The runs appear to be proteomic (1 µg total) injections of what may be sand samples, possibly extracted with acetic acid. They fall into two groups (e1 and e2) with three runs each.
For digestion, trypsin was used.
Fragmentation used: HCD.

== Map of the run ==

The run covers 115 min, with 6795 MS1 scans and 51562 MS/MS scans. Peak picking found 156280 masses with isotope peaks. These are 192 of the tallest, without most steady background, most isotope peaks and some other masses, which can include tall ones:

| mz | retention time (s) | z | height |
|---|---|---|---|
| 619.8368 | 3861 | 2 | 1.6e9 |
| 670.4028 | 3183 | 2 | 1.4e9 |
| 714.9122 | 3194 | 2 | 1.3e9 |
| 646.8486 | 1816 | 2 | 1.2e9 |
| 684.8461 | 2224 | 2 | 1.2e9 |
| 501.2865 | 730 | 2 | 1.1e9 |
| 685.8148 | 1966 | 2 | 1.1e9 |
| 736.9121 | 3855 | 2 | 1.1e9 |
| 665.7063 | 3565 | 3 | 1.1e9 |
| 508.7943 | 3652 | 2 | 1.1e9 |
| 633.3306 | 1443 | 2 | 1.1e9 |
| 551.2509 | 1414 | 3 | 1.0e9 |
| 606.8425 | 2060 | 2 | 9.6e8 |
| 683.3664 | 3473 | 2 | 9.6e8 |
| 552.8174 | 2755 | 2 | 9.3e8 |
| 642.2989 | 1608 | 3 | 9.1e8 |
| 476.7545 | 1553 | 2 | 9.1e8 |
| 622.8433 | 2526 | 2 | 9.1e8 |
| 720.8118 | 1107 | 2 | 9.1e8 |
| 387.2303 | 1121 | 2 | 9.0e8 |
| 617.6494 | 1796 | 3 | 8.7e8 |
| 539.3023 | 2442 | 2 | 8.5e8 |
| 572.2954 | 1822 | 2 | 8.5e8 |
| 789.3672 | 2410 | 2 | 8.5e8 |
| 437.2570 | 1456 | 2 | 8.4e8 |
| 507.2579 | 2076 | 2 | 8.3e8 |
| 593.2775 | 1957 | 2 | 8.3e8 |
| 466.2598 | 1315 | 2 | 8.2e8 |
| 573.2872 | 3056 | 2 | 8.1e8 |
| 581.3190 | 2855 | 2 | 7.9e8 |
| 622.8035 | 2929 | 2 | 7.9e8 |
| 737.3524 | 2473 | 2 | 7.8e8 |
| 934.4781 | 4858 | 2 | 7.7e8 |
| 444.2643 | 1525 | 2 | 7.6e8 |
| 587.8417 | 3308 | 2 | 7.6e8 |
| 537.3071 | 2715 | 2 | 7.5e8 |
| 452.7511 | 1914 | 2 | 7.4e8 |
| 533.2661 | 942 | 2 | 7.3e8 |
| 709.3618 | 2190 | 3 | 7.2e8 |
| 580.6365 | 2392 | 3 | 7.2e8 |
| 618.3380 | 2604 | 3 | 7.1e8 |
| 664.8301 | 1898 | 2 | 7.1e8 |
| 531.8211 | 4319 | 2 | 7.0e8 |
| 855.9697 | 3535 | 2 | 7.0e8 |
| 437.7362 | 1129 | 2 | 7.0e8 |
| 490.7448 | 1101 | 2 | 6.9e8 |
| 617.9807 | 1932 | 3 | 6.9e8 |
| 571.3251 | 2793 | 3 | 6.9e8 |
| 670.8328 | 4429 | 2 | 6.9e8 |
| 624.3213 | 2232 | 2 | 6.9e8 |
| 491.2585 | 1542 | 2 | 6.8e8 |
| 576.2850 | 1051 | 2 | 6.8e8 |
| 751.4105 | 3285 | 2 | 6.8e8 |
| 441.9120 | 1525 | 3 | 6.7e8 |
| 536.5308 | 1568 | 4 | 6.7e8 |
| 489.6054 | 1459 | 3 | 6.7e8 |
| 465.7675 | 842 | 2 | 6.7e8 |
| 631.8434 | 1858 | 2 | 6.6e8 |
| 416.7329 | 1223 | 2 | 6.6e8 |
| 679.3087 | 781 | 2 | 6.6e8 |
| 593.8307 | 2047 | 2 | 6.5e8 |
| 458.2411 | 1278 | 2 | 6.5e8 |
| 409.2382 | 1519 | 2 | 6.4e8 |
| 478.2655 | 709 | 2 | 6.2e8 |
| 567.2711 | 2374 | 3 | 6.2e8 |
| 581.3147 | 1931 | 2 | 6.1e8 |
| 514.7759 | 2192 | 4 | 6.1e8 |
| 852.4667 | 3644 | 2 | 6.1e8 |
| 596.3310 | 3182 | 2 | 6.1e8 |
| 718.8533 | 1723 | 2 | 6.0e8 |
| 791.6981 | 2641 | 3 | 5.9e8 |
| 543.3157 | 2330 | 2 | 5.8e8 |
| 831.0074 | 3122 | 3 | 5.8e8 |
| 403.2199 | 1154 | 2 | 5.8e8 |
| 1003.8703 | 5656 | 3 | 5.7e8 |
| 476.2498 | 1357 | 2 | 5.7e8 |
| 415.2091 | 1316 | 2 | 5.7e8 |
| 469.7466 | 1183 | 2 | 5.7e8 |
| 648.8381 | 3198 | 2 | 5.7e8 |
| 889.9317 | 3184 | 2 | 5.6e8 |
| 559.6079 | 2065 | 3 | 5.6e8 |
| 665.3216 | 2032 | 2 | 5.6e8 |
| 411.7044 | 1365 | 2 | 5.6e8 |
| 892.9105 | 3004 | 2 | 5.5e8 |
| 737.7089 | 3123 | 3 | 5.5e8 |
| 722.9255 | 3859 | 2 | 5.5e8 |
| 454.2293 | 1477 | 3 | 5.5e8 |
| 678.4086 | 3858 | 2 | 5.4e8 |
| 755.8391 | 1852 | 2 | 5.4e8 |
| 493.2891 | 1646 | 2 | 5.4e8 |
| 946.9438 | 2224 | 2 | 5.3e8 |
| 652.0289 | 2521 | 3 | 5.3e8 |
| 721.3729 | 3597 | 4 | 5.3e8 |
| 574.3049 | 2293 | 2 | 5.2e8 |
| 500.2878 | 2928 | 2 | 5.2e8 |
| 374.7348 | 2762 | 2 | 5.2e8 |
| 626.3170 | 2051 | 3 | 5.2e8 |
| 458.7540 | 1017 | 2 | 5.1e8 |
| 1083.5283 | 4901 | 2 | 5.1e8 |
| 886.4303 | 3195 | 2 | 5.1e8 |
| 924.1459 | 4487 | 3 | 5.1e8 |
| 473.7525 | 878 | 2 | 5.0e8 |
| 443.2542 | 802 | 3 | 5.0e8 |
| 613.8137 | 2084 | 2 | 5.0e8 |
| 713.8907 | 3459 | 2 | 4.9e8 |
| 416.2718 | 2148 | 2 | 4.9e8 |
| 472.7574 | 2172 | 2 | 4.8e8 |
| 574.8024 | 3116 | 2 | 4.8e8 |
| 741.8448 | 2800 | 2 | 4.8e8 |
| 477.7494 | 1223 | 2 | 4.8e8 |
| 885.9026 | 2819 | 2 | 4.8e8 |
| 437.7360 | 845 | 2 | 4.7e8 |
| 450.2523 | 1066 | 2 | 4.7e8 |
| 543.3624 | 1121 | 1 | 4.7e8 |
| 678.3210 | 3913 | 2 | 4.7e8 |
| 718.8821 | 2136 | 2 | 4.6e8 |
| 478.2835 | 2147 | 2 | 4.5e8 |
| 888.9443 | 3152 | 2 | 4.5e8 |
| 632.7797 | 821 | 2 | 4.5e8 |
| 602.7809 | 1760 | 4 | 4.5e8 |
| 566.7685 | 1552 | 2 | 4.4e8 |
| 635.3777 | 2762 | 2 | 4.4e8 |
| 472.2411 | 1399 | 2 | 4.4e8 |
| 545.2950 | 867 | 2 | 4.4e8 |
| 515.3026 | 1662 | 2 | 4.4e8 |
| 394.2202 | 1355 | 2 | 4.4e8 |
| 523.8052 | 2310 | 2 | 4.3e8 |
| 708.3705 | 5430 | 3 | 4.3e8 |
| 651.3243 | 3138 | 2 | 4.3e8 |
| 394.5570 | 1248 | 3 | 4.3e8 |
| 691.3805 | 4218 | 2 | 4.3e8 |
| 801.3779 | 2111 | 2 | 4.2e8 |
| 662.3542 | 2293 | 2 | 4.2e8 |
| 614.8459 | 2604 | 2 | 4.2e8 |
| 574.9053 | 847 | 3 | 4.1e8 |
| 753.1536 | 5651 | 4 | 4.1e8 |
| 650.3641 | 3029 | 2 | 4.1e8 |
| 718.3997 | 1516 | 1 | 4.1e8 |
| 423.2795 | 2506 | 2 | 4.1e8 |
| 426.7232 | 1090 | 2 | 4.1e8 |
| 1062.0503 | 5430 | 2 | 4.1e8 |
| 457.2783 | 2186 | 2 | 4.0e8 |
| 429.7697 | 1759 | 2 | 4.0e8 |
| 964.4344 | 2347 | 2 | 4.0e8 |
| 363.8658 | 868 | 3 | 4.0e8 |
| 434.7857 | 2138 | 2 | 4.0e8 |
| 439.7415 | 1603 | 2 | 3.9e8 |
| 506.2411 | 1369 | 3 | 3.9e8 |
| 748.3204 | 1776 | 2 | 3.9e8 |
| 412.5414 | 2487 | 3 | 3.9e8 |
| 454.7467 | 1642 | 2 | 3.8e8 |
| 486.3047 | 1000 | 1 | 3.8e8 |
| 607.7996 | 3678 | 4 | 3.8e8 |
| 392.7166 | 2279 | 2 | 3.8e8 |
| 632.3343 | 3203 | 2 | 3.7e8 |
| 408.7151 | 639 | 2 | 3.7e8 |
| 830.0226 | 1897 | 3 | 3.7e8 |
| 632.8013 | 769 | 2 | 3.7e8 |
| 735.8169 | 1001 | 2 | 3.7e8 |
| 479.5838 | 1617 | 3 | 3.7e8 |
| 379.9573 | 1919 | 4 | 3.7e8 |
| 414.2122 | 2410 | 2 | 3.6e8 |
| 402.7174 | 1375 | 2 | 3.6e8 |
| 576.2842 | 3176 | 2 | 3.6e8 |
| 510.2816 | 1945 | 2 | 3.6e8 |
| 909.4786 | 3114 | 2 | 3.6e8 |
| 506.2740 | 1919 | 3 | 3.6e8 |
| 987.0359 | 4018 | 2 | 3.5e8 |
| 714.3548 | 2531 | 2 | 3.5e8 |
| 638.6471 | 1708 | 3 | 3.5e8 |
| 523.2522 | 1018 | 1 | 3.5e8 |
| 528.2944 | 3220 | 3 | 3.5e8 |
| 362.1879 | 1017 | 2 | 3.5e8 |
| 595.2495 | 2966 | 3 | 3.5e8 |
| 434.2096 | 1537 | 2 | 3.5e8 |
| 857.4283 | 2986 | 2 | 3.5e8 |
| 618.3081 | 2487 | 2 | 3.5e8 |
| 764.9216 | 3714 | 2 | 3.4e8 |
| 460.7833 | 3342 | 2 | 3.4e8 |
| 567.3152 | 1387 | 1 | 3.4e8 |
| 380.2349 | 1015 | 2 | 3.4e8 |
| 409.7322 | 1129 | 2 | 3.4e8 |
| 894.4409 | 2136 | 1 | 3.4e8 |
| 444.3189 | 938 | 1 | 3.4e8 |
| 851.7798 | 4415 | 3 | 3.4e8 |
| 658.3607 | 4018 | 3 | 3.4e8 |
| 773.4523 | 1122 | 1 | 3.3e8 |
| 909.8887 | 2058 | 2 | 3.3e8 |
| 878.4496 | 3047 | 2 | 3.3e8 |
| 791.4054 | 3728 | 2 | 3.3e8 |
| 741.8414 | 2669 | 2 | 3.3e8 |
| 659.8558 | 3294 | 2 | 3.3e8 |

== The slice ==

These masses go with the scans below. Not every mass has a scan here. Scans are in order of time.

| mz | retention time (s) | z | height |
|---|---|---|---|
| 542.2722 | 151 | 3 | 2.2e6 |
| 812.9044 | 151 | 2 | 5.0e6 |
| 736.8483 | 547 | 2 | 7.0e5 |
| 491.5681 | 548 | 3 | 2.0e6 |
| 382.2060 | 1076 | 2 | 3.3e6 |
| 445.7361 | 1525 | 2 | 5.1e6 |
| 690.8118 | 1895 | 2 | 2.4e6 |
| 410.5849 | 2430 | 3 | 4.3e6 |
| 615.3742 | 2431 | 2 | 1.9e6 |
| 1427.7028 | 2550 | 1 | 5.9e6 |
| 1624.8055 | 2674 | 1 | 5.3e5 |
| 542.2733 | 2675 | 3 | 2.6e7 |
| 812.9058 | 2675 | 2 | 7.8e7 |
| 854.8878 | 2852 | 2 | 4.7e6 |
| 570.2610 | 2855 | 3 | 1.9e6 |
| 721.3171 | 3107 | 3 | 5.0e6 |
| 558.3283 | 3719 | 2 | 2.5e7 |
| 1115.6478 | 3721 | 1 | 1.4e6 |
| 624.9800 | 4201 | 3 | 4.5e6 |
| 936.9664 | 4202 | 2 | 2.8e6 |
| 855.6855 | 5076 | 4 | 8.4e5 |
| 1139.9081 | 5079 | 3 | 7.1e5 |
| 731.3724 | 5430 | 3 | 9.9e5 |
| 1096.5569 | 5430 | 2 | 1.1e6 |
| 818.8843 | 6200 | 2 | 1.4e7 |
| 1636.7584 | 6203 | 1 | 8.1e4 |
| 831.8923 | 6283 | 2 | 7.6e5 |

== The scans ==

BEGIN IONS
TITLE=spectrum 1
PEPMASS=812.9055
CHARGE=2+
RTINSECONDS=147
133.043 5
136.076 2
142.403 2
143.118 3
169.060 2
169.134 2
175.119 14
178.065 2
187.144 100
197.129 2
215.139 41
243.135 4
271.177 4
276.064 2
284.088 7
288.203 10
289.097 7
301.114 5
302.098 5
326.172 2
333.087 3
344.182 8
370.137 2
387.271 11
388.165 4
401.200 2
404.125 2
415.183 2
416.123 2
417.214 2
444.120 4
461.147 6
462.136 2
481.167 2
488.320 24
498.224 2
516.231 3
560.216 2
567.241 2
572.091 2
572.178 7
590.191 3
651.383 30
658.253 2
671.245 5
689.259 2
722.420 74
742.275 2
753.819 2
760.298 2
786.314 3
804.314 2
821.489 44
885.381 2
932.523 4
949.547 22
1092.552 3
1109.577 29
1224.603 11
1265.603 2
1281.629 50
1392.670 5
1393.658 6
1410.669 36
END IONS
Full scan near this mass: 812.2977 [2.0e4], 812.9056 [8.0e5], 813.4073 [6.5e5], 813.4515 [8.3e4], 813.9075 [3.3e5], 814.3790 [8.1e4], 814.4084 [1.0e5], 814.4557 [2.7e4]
Fragment assignments: 175.119 is y1 +R; 288.203 is y2 +I; 387.271 is y3 +V; 488.320 is y4 +T; 651.383 is y5 +Y; 722.420 is y6 +A; 821.489 is y7 +V; 949.547 is y8 +Q; 1109.577 is y9 +C[Carbamidomethyl]; 1224.603 is y10 +D; 1281.629 is y11 +G; 1410.669 is y12 +E; 215.139 is b2 +TL; 344.182 is b3 +E; 401.200 is b4 +G; 516.231 is b5 +D; 804.314 is b7 +C[Carbamidomethyl]Q; 271.177 is y2-NH3; 932.523 is y8-NH3; 1092.552 is y9-NH3; 1392.670 is y12-H2O; 197.129 is b2-H2O; 326.172 is b3-H2O; 498.224 is b5-H2O; 658.253 is b6-H2O; 786.314 is b7-H2O; 885.381 is b8-H2O; 187.144 is a2; 243.135 is internal-LE; 276.064 is internal-DC[Carbamidomethyl]; 284.088 is internal-EGD-H2O; 289.097 is internal-C[Carbamidomethyl]Q; 302.098 is internal-EGD; 333.087 is internal-GDC[Carbamidomethyl]; 388.165 is internal-C[Carbamidomethyl]QV; 404.125 is internal-DC[Carbamidomethyl]Q; 415.183 is internal-LEGD; 461.147 is internal-GDC[Carbamidomethyl]Q; 133.043 is immonium C(cam); 136.076 is immonium Y
Putative peptide: TLEGDC[Carbamidomethyl]QVAYTVIR (prob. 0.99)

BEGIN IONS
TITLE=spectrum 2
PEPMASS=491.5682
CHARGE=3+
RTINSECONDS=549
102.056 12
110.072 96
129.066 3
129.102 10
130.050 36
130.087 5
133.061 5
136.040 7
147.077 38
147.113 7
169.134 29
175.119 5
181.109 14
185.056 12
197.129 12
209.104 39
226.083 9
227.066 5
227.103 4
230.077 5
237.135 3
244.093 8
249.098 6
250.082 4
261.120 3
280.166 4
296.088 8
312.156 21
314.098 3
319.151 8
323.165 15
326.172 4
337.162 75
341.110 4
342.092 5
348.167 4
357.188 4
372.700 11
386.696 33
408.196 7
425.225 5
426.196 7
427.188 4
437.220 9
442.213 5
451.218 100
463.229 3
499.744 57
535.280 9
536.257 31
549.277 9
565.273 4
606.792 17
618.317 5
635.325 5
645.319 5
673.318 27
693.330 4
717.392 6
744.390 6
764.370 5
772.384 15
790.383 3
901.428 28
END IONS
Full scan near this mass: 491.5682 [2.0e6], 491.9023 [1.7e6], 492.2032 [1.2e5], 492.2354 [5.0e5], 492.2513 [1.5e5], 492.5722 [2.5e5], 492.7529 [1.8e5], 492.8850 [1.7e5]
Fragment assignments: 147.077 is y1 +Q; 261.120 is y2 +N; 209.104 is b2 +HA; 337.162 is b3 +Q; 408.196 is b4 +A; 536.257 is b5 +Q; 673.318 is b6 +H; 772.384 is b7 +V; 386.696 is b7 2+; 901.428 is b8 +E; 451.218 is b8 2+; 499.744 is b9 2+ +P; 549.277 is b10 2+ +V; 606.792 is b11 2+ +D; 129.066 is y1-H2O; 130.050 is y1-NH3; 244.093 is y2-NH3; 319.151 is b3-H2O; 442.213 is b8-H2O 2+; 181.109 is a2; 645.319 is a6; 744.390 is a7; 169.134 is internal-PV-CO; 197.129 is internal-PV; 227.103 is internal-EP; 230.077 is internal-DN; 237.135 is internal-HV; 312.156 is internal-PVD; 326.172 is internal-VEP; 426.196 is internal-PVDN; 463.229 is internal-HVEP; 102.056 is immonium E; 110.072 is immonium H
Putative peptide: HAQAQHVEPVDNQ (prob. 0.99)

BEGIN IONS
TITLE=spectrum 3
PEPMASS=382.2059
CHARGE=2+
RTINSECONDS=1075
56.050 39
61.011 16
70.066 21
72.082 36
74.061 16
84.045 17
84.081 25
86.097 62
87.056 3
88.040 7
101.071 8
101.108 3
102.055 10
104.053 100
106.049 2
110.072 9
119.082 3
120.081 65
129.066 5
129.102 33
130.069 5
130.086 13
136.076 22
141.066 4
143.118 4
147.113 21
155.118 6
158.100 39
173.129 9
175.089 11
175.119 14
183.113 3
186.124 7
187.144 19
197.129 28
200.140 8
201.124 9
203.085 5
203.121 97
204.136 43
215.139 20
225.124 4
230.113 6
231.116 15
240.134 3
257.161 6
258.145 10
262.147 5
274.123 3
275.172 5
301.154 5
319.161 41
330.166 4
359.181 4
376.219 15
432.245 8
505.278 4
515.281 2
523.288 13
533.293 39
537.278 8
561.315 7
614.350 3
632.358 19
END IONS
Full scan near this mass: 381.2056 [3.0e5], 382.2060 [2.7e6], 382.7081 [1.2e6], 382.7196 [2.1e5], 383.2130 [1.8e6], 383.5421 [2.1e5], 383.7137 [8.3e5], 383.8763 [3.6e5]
Fragment assignments: 147.113 is y1 +K; 204.136 is y2 +G; 319.161 is y3 +D; 432.245 is y4 +I; 533.293 is y5 +T; 632.358 is y6 +V; 231.116 is b2 +MV; 129.102 is y1-H2O; 130.086 is y1-NH3; 186.124 is y2-H2O; 301.154 is y3-H2O; 515.281 is y5-H2O; 258.145 is y5-H2O 2+; 614.350 is y6-H2O; 203.121 is a2; 173.129 is internal-VT-CO; 183.113 is internal-VT-H2O; 187.144 is internal-TI-CO; 197.129 is internal-TI-H2O; 201.124 is internal-VT; 215.139 is internal-TI; 330.166 is internal-TID; 72.082 is immonium V; 74.061 is immonium T; 84.081 is immonium K-NH3; 86.097 is immonium L/I; 88.040 is immonium D; 101.108 is immonium K; 104.053 is immonium M
Putative peptide: MVTIDGK (prob. 0.99)

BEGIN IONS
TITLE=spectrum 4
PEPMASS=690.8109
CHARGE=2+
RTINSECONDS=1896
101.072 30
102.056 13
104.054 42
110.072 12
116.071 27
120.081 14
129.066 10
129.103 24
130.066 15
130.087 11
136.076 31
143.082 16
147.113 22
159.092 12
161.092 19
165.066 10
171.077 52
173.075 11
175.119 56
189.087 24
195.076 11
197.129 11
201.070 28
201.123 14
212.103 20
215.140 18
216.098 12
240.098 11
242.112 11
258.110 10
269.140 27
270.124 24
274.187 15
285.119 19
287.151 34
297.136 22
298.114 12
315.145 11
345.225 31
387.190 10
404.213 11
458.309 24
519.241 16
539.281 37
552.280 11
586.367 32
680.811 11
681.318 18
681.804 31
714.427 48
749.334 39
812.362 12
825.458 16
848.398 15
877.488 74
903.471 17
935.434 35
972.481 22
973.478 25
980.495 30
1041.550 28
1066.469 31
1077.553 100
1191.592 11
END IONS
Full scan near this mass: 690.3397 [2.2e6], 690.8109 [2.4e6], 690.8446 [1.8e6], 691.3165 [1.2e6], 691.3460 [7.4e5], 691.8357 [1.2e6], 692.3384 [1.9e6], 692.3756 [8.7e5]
Fragment assignments: 147.113 is y1 +K; 404.213 is y3 +QE; 519.241 is y4 +D; 749.334 is y6 +TE; 848.398 is y7 +V; 935.434 is y8 +S; 1066.469 is y9 +M; 315.145 is b2 +QW; 129.103 is y1-H2O; 130.087 is y1-NH3; 387.190 is y3-NH3; 297.136 is b2-H2O; 298.114 is b2-NH3; 101.072 is a1; 287.151 is a2; 681.804 is prec-H2O 2+; 102.056 is immonium E; 104.054 is immonium M; 159.092 is immonium W
Putative peptide: QWMSVTEDQEK (prob. 0.99)

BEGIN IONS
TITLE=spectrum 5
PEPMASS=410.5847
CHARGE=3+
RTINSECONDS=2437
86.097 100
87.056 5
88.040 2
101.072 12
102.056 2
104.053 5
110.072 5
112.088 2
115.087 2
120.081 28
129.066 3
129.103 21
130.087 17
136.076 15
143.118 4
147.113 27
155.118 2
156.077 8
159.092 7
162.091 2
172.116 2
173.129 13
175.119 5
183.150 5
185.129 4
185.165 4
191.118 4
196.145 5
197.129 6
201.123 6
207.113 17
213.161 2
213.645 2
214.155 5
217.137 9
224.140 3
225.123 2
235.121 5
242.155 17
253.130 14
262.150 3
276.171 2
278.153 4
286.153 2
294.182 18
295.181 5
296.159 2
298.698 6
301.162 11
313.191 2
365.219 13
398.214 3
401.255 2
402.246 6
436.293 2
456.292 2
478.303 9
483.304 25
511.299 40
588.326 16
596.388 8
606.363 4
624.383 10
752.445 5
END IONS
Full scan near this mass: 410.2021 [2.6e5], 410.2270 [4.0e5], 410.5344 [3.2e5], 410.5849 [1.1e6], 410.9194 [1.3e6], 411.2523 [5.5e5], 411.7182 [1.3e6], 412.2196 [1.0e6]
Fragment assignments: 147.113 is y1 +K; 294.182 is y2 +F; 365.219 is y3 +A; 478.303 is y4 +I; 606.363 is y5 +Q; 301.162 is b3 +GSR; 398.214 is b4 +P; 511.299 is b5 +I; 624.383 is b6 +I; 752.445 is b7 +Q; 129.103 is y1-H2O; 130.087 is y1-NH3; 276.171 is y2-H2O; 483.304 is a5; 596.388 is a6; 185.129 is internal-IA; 86.097 is immonium L/I; 101.072 is immonium Q; 112.088 is immonium R-NH3; 120.081 is immonium F
Putative peptide: GSRPIIQIAFK (prob. 0.99)

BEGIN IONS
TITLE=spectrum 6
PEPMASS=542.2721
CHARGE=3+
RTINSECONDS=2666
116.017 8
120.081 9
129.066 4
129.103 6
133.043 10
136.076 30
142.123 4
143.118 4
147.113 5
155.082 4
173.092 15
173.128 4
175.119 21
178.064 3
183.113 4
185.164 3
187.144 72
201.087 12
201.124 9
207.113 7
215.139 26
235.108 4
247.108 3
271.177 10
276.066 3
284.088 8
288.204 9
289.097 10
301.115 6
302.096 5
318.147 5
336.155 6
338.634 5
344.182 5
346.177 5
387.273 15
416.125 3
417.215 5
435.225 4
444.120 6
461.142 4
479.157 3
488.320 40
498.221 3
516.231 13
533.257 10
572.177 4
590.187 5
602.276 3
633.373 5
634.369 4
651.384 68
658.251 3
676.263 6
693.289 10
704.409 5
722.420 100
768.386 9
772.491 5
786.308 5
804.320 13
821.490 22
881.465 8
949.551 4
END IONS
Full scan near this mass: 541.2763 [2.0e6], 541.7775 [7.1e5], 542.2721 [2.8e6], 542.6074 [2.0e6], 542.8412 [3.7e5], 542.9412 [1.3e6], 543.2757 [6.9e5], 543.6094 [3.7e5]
Same neutral mass as scan 1, in a different charge state, but 42 min later. The peaks in common include that scan's y1, y2, y3, y4, y5, y6, y7 and y8.
Fragment assignments: 175.119 is y1 +R; 288.204 is y2 +I; 387.273 is y3 +V; 488.320 is y4 +T; 651.384 is y5 +Y; 722.420 is y6 +A; 821.490 is y7 +V; 949.551 is y8 +Q; 215.139 is b2 +TL; 344.182 is b3 +E; 516.231 is b5 +GD; 676.263 is b6 +C[Carbamidomethyl]; 804.320 is b7 +Q; 271.177 is y2-NH3; 633.373 is y5-H2O; 704.409 is y6-H2O; 498.221 is b5-H2O; 658.251 is b6-H2O; 786.308 is b7-H2O; 187.144 is a2; 173.128 is internal-TV-CO; 183.113 is internal-TV-H2O; 201.124 is internal-TV; 207.113 is internal-AY-CO; 235.108 is internal-AY; 276.066 is internal-DC[Carbamidomethyl]; 284.088 is internal-EGD-H2O; 289.097 is internal-C[Carbamidomethyl]Q; 302.096 is internal-EGD; 318.147 is internal-AYT-H2O; 336.155 is internal-AYT; 435.225 is internal-VAYT; 133.043 is immonium C(cam); 136.076 is immonium Y
Putative peptide: TLEGDC[Carbamidomethyl]QVAYTVIR (prob. 0.99)

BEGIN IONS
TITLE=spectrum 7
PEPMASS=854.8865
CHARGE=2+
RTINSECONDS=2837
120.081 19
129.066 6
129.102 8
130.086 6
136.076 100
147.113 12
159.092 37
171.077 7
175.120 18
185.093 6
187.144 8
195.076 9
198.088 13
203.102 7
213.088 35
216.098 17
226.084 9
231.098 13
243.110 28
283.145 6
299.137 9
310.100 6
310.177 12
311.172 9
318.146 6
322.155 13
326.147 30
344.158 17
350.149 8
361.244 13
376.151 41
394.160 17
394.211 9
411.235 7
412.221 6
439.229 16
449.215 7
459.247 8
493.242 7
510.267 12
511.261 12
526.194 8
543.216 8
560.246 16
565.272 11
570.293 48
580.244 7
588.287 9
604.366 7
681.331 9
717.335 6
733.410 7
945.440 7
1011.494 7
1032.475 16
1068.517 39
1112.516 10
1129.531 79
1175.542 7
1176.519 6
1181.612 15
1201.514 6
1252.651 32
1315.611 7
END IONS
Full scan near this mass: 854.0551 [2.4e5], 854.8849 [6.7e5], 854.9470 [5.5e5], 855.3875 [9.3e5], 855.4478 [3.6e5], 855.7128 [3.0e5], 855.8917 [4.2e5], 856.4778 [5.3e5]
Fragment assignments: 147.113 is y1 +K; 310.177 is y2 +Y; 570.293 is y4 +PY; 1032.475 is y8; 1129.531 is y9 +P; 565.272 is y9 2+; 1315.611 is y10 +W; 231.098 is b2 +ET; 394.160 is b3 +Y; 580.244 is b4 +W; 129.102 is y1-H2O; 130.086 is y1-NH3; 681.331 is y5-NH3; 1112.516 is y9-NH3; 213.088 is b2-H2O; 376.151 is b3-H2O; 203.102 is a2; 243.110 is internal-NQ; 318.146 is internal-PGY; 322.155 is internal-YW-CO; 350.149 is internal-YW; 560.246 is internal-PGYNQ; 136.076 is immonium Y; 159.092 is immonium W
Putative peptide: ETYWPGYNQPYYK (prob. 0.99)

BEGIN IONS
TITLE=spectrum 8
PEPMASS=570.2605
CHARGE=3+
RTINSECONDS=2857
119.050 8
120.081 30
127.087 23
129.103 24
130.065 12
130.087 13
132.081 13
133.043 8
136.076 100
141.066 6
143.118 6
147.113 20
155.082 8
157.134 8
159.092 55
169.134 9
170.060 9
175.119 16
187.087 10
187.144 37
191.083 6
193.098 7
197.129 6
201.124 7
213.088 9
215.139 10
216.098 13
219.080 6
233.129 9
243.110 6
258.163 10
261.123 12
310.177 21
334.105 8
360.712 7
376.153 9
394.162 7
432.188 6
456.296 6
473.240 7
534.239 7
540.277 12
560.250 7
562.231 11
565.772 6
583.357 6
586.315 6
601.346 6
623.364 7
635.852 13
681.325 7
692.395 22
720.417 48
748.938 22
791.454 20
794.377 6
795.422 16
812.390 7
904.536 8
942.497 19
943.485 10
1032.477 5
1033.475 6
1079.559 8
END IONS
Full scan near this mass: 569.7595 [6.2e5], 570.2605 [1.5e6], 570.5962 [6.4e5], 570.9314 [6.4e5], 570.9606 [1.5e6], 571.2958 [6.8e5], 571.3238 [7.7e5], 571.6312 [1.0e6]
The same neutral mass as scan 7, at another charge and at about the same time. Recurring here: that scan's b3, y1, y2 and y8.
Fragment assignments: 147.113 is y1 +K; 310.177 is y2 +Y; 473.240 is y3 +Y; 812.390 is y6 +NQP; 1032.477 is y8 +GY; 394.162 is b3 +ETY; 129.103 is y1-H2O; 130.087 is y1-NH3; 681.325 is y5-NH3; 213.088 is b2-H2O; 376.153 is b3-H2O; 562.231 is b4-H2O; 432.188 is internal-PGYN; 560.250 is internal-PGYNQ; 136.076 is immonium Y; 159.092 is immonium W; 1033.475 is y8 13C
Putative peptide: ETYWPGYNQPYYK (prob. 0.99)

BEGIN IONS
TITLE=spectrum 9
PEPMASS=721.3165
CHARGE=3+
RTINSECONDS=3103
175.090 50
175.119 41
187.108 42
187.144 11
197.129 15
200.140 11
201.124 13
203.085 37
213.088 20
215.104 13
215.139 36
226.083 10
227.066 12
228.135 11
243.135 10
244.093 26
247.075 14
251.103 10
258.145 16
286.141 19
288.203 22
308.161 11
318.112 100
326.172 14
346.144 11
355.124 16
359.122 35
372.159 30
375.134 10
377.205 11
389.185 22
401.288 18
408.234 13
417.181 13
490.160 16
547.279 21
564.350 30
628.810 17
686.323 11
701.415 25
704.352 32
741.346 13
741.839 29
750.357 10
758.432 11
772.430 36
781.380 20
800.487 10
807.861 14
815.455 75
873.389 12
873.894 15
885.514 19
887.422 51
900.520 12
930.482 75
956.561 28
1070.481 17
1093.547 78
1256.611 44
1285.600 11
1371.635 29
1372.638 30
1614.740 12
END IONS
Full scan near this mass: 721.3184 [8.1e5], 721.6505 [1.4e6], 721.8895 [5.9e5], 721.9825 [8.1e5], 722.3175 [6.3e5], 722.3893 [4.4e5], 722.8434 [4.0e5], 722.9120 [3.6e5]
Fragment assignments: 175.119 is y1 +R; 288.203 is y2 +I; 401.288 is y3 +I; 564.350 is y4 +Y; 701.415 is y5 +H; 758.432 is y6 +G; 815.455 is y7 +G; 408.234 is y7 2+; 930.482 is y8 +D; 1093.547 is y9 +Y; 547.279 is y9 2+; 1256.611 is y10 +Y; 628.810 is y10 2+; 1371.635 is y11 +D; 686.323 is y11 2+; 750.357 is y12 2+ +Q; 1614.740 is y13 +D; 807.861 is y13 2+; 873.389 is y14 2+ +M; 203.085 is b2 +MA; 318.112 is b3 +D; 417.181 is b4 +V; 741.346 is y12-H2O 2+; 741.839 is y12-NH3 2+; 175.090 is a2; 389.185 is a4; 187.108 is internal-DV-CO; 215.104 is internal-DV; 244.093 is internal-DQ; 247.075 is internal-MD; 286.141 is internal-ADV; 346.144 is internal-DVM; 359.122 is internal-DQD; 375.134 is internal-MDQ; 490.160 is internal-MDQD; 873.894 is y14 2+ 13C; 1372.638 is y11 13C
Putative peptide: MADVMDQDYYDGGHYIIR (prob. 0.99)

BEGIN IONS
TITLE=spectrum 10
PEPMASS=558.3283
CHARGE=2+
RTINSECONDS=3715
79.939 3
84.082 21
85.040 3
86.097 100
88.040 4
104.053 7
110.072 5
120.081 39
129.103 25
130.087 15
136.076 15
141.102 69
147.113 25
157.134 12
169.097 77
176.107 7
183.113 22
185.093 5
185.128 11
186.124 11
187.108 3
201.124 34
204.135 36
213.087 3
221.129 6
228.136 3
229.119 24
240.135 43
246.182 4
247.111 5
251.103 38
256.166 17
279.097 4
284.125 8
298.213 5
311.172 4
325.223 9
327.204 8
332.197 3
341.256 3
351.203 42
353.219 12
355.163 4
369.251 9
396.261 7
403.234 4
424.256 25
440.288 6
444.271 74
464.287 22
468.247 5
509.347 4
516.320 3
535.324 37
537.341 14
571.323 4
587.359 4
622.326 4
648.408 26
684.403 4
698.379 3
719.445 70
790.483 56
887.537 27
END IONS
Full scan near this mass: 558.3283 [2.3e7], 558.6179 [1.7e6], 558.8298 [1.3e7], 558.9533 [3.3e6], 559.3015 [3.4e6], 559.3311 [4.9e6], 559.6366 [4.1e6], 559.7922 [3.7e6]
Fragment assignments: 147.113 is y1 +K; 204.135 is y2 +G; 351.203 is y3 +F; 464.287 is y4 +L; 535.324 is y5 +A; 648.408 is y6 +L; 719.445 is y7 +A; 790.483 is y8 +A; 887.537 is y9 +P; 444.271 is y9 2+; 229.119 is b2 +LD; 468.247 is b5 +PAA; 129.103 is y1-H2O; 130.087 is y1-NH3; 186.124 is y2-H2O; 187.108 is y2-NH3; 201.124 is a2; 141.102 is internal-PA-CO; 157.134 is internal-AL-CO; 169.097 is internal-PA; 185.093 is internal-DP-CO; 185.128 is internal-AL; 213.087 is internal-DP; 240.135 is internal-PAA; 256.166 is internal-AAL; 284.125 is internal-DPA; 298.213 is internal-LAL; 327.204 is internal-AALA; 332.197 is internal-ALF; 353.219 is internal-PAAL; 355.163 is internal-DPAA; 369.251 is internal-ALAL; 424.256 is internal-PAALA; 537.341 is internal-PAALAL; 84.082 is immonium K-NH3; 86.097 is immonium L/I; 88.040 is immonium D; 120.081 is immonium F
Putative peptide: LDPAALALFGK (prob. 0.99)

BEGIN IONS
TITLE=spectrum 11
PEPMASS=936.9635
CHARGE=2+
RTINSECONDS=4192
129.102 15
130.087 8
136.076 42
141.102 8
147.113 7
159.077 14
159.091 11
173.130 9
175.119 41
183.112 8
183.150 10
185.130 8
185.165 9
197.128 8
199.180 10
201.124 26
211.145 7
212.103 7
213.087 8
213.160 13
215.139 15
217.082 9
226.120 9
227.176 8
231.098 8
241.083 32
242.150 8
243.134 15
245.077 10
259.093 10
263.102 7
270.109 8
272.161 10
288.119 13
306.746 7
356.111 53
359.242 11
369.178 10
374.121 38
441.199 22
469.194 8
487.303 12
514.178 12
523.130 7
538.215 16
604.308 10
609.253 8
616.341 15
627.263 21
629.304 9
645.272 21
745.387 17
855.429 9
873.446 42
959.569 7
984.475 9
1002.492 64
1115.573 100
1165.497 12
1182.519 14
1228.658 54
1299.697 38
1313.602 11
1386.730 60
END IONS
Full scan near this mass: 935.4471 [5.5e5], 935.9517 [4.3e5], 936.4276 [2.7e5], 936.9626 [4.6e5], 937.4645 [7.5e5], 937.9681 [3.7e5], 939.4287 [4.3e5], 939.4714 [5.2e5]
Fragment assignments: 175.119 is y1 +R; 359.242 is y3 +AI; 487.303 is y4 +Q; 616.341 is y5 +E; 745.387 is y6 +E; 873.446 is y7 +Q; 1002.492 is y8 +E; 1115.573 is y9 +L; 1228.658 is y10 +I; 1299.697 is y11 +A; 1386.730 is y12 +S; 259.093 is b2 +EE; 374.121 is b3 +D; 645.272 is b6 +ISA; 855.429 is y7-H2O; 984.475 is y8-H2O; 241.083 is b2-H2O; 356.111 is b3-H2O; 469.194 is b4-H2O; 627.263 is b6-H2O; 231.098 is a2; 159.077 is internal-SA; 173.130 is internal-IS-CO; 183.112 is internal-IS-H2O; 185.130 is internal-AI; 199.180 is internal-IL-CO; 201.124 is internal-IS; 215.139 is internal-LE-CO; 217.082 is internal-ED-CO; 227.176 is internal-IL; 243.134 is internal-LE; 245.077 is internal-ED; 272.161 is internal-ISA
Putative peptide: EEDISAILEQEEQAIR (prob. 0.99)

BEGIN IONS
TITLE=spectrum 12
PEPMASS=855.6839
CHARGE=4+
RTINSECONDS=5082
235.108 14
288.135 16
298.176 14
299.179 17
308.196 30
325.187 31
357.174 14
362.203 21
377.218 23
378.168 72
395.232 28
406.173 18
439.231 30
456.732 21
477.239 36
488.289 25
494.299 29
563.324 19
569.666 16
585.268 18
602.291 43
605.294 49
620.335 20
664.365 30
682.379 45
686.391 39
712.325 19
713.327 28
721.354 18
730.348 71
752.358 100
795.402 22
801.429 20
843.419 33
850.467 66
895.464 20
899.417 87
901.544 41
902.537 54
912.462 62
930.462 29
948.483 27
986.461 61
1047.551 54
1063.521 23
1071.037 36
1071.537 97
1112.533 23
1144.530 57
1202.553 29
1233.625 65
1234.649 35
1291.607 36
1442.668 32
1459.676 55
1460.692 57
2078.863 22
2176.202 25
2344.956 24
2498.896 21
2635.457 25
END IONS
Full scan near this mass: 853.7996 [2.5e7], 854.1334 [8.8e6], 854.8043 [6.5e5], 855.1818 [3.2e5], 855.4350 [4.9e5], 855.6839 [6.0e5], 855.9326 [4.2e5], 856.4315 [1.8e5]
Fragment assignments: 362.203 is y3 +SQK; 605.294 is y5 +EN; 752.358 is y6 +F; 899.417 is y7 +F; 986.461 is y8 +S; 1144.530 is y10 +GT; 1291.607 is y11 +F; 1459.676 is y13 +PA; 730.348 is y13 2+; 1071.037 is y20 2+; 298.176 is b3 +SIP; 930.462 is b8; 1442.668 is y13-NH3; 721.354 is y13-H2O 2+; 912.462 is b8-H2O; 308.196 is internal-PPL; 325.187 is internal-PVQ; 395.232 is internal-PPLS; 406.173 is internal-QNY; 439.231 is internal-PVQN; 494.299 is internal-PPLSV; 602.291 is internal-PVQNY; 1071.537 is y20 2+ 13C
Putative peptide: SIPVQNYQISFPPLSVSTPAFGTSFFENSQK selected as M+2 (prob. 0.90)

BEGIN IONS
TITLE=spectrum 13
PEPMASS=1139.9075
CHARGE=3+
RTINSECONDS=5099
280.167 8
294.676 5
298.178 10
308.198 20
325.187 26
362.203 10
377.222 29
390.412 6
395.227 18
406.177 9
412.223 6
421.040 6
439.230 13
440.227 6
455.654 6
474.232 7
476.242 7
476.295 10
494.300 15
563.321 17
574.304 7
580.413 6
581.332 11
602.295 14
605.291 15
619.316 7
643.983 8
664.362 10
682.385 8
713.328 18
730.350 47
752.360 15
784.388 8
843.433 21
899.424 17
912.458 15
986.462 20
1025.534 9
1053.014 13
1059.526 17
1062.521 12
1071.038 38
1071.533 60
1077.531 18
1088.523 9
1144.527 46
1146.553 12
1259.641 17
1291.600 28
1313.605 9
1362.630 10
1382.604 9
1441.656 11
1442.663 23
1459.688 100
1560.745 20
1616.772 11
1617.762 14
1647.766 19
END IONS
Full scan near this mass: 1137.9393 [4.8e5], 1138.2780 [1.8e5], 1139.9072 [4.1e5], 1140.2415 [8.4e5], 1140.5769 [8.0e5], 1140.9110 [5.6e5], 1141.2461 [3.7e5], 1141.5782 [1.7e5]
Fragment assignments: 362.203 is y3 +SQK; 476.242 is y4 +N; 605.291 is y5 +E; 752.360 is y6 +F; 899.424 is y7 +F; 986.462 is y8 +S; 1144.527 is y10 +GT; 1291.600 is y11 +F; 1362.630 is y12 +A; 1459.688 is y13 +P; 730.350 is y13 2+; 1560.745 is y14 +T; 1647.766 is y15 +S; 1071.038 is y20 2+; 298.178 is b3 +SIP; 1441.656 is y13-H2O; 1442.663 is y13-NH3; 1062.521 is y20-NH3 2+; 280.167 is b3-H2O; 784.388 is b7-H2O; 912.458 is b8-H2O; 1025.534 is b9-H2O; 1259.641 is b11-H2O; 308.198 is internal-PPL; 325.187 is internal-PVQ; 395.227 is internal-PPLS; 439.230 is internal-PVQN; 494.300 is internal-PPLSV; 581.332 is internal-PPLSVS; 602.295 is internal-PVQNY; 1071.533 is y20 2+ 13C
Putative peptide: SIPVQNYQISFPPLSVSTPAFGTSFFENSQK (prob. 0.90)

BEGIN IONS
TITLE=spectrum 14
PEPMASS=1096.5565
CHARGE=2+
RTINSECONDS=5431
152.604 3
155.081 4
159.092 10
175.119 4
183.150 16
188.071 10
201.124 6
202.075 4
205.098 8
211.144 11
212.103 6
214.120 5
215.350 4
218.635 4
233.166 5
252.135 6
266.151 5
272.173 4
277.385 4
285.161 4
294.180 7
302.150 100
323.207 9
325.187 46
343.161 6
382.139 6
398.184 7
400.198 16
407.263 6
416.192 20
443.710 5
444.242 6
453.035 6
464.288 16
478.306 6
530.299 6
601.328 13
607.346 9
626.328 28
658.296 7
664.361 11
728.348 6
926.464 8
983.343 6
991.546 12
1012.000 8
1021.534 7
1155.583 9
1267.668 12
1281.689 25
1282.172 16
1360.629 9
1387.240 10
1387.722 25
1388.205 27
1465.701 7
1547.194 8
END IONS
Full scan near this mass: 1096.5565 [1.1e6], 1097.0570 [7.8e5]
Fragment assignments: 205.098 is y1 +W; 302.150 is y2 +P; 416.192 is y3 +N; 626.328 is y5 +PI; 155.081 is b2 +GP; 252.135 is b3 +P; 464.288 is b5 +VL; 664.361 is b7 +AE; 926.464 is b9 +DF; 1267.668 is b12 +LDI; 398.184 is y3-H2O; 1021.534 is b10-H2O; 294.180 is internal-PPV; 325.187 is internal-PIN; 343.161 is internal-DIN; 407.263 is internal-PPVL; 478.306 is internal-PPVLA; 607.346 is internal-PPVLAE; 159.092 is immonium W
Putative peptide: GPPVLAEDFLDINGQPINPW (prob. 0.99)

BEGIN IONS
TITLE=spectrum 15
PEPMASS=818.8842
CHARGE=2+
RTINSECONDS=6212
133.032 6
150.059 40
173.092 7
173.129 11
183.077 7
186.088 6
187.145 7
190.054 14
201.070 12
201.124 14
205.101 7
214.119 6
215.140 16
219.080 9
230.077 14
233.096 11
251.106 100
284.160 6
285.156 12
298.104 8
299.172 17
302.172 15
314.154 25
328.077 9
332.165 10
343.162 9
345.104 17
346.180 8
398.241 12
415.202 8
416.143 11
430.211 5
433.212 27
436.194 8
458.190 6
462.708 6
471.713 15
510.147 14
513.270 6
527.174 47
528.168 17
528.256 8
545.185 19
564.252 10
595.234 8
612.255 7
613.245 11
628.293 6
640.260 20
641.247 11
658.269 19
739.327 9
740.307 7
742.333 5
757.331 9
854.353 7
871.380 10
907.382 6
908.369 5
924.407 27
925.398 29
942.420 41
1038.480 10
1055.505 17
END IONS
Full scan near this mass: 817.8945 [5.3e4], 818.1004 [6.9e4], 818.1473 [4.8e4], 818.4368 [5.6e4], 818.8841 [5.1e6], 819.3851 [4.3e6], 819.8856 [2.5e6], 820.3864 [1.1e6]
Fragment assignments: 150.059 is y1 +M; 251.106 is y2 +T; 545.185 is b5; 658.269 is b6 +I; 757.331 is b7 +V; 871.380 is b8 +N; 942.420 is b9 +A; 1055.505 is b10 +I; 233.096 is y2-H2O; 346.180 is y3-H2O; 433.212 is y4-H2O; 564.252 is y5-H2O; 183.077 is b2-H2O; 298.104 is b3-H2O; 527.174 is b5-H2O; 640.260 is b6-H2O; 641.247 is b6-NH3; 739.327 is b7-H2O; 740.307 is b7-NH3; 854.353 is b8-NH3; 924.407 is b9-H2O; 925.398 is b9-NH3; 1038.480 is b10-NH3; 173.092 is a2; 173.129 is internal-SL-CO; 186.088 is internal-NA; 187.145 is internal-LT-CO; 201.070 is internal-MS-H2O; 201.124 is internal-SL; 214.119 is internal-VN; 215.140 is internal-LT; 219.080 is internal-MS; 230.077 is internal-DN; 284.160 is internal-SLT-H2O; 285.156 is internal-VNA; 299.172 is internal-NAI; 302.172 is internal-SLT; 314.154 is internal-IMS-H2O; 332.165 is internal-IMS; 343.162 is internal-NDI; 345.104 is internal-DND; 398.241 is internal-IVNA; 416.143 is internal-ADND; 430.211 is internal-NAIM; 458.190 is internal-DNDI
Putative peptide: EADNDIVNAIMSLTM (prob. 0.99)

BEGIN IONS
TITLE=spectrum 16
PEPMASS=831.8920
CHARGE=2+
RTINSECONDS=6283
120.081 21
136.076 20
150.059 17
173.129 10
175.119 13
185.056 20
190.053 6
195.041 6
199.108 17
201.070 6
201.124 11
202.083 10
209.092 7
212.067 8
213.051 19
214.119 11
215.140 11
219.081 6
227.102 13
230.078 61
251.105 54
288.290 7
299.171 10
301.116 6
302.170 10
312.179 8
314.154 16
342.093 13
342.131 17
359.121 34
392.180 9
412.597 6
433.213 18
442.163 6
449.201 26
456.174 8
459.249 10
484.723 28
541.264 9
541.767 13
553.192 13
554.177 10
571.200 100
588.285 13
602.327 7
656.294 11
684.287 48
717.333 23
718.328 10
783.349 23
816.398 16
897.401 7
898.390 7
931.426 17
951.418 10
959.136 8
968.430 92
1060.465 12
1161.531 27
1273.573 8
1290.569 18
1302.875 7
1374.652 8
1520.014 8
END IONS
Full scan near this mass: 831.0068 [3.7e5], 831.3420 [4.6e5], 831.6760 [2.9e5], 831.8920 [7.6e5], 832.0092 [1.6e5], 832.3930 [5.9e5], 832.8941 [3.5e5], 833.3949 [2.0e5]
Against scan 15, this peptide measures about 26.02 Da heavier. The peaks in common include that scan's y1 and y2. Moved by the same mass: that scan's b5 to 571.200, b6 to 684.287, b7 to 783.349, b8 to 897.401, b9 to 968.430.
Fragment assignments: 150.059 is y1 +M; 251.105 is y2 +T; 227.102 is b2 +[Delta:H(2)C(2)]-EA; 342.131 is b3 +D; 456.174 is b4 +N; 571.200 is b5 +D; 684.287 is b6 +I; 783.349 is b7 +V; 897.401 is b8 +N; 968.430 is b9 +A; 433.213 is y4-H2O; 209.092 is b2-H2O; 553.192 is b5-H2O; 554.177 is b5-NH3; 951.418 is b9-NH3; 199.108 is a2; 656.294 is a6; 173.129 is internal-SL-CO; 201.070 is internal-MS-H2O; 201.124 is internal-SL; 202.083 is internal-DN-CO; 214.119 is internal-VN; 215.140 is internal-LT; 219.081 is internal-MS; 230.078 is internal-DN; 299.171 is internal-NAI; 301.116 is internal-ADN; 302.170 is internal-SLT
Putative peptide: [Delta:H(2)C(2)]-EADNDIVNAIMSLTM (prob. 0.85)

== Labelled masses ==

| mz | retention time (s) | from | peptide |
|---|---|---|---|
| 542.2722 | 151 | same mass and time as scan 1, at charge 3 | TLEGDC[Carbamidomethyl]QVAYTVIR |
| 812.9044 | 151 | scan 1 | TLEGDC[Carbamidomethyl]QVAYTVIR |
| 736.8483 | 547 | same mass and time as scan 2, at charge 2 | HAQAQHVEPVDNQ |
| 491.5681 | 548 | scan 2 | HAQAQHVEPVDNQ |
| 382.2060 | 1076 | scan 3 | MVTIDGK |
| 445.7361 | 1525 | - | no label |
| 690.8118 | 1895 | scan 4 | QWMSVTEDQEK |
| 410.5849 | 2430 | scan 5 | GSRPIIQIAFK |
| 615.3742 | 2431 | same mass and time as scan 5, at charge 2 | GSRPIIQIAFK |
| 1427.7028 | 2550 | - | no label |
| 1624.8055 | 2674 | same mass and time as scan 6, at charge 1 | TLEGDC[Carbamidomethyl]QVAYTVIR |
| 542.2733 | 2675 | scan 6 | TLEGDC[Carbamidomethyl]QVAYTVIR |
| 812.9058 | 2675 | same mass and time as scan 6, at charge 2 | TLEGDC[Carbamidomethyl]QVAYTVIR |
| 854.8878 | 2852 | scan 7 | ETYWPGYNQPYYK |
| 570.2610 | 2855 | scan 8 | ETYWPGYNQPYYK |
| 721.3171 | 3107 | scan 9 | MADVMDQDYYDGGHYIIR |
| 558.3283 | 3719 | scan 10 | LDPAALALFGK |
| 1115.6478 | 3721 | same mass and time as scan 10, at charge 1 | LDPAALALFGK |
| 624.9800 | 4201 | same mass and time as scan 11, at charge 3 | EEDISAILEQEEQAIR |
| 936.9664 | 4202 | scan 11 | EEDISAILEQEEQAIR |
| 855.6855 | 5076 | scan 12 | SIPVQNYQISFPPLSVSTPAFGTSFFENSQK selected as M+2 |
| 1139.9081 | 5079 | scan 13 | SIPVQNYQISFPPLSVSTPAFGTSFFENSQK |
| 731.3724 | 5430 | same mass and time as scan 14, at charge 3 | GPPVLAEDFLDINGQPINPW |
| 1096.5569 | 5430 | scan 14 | GPPVLAEDFLDINGQPINPW |
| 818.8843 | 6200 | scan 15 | EADNDIVNAIMSLTM |
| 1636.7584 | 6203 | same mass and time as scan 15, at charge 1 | EADNDIVNAIMSLTM |
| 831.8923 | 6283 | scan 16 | [Delta:H(2)C(2)]-EADNDIVNAIMSLTM |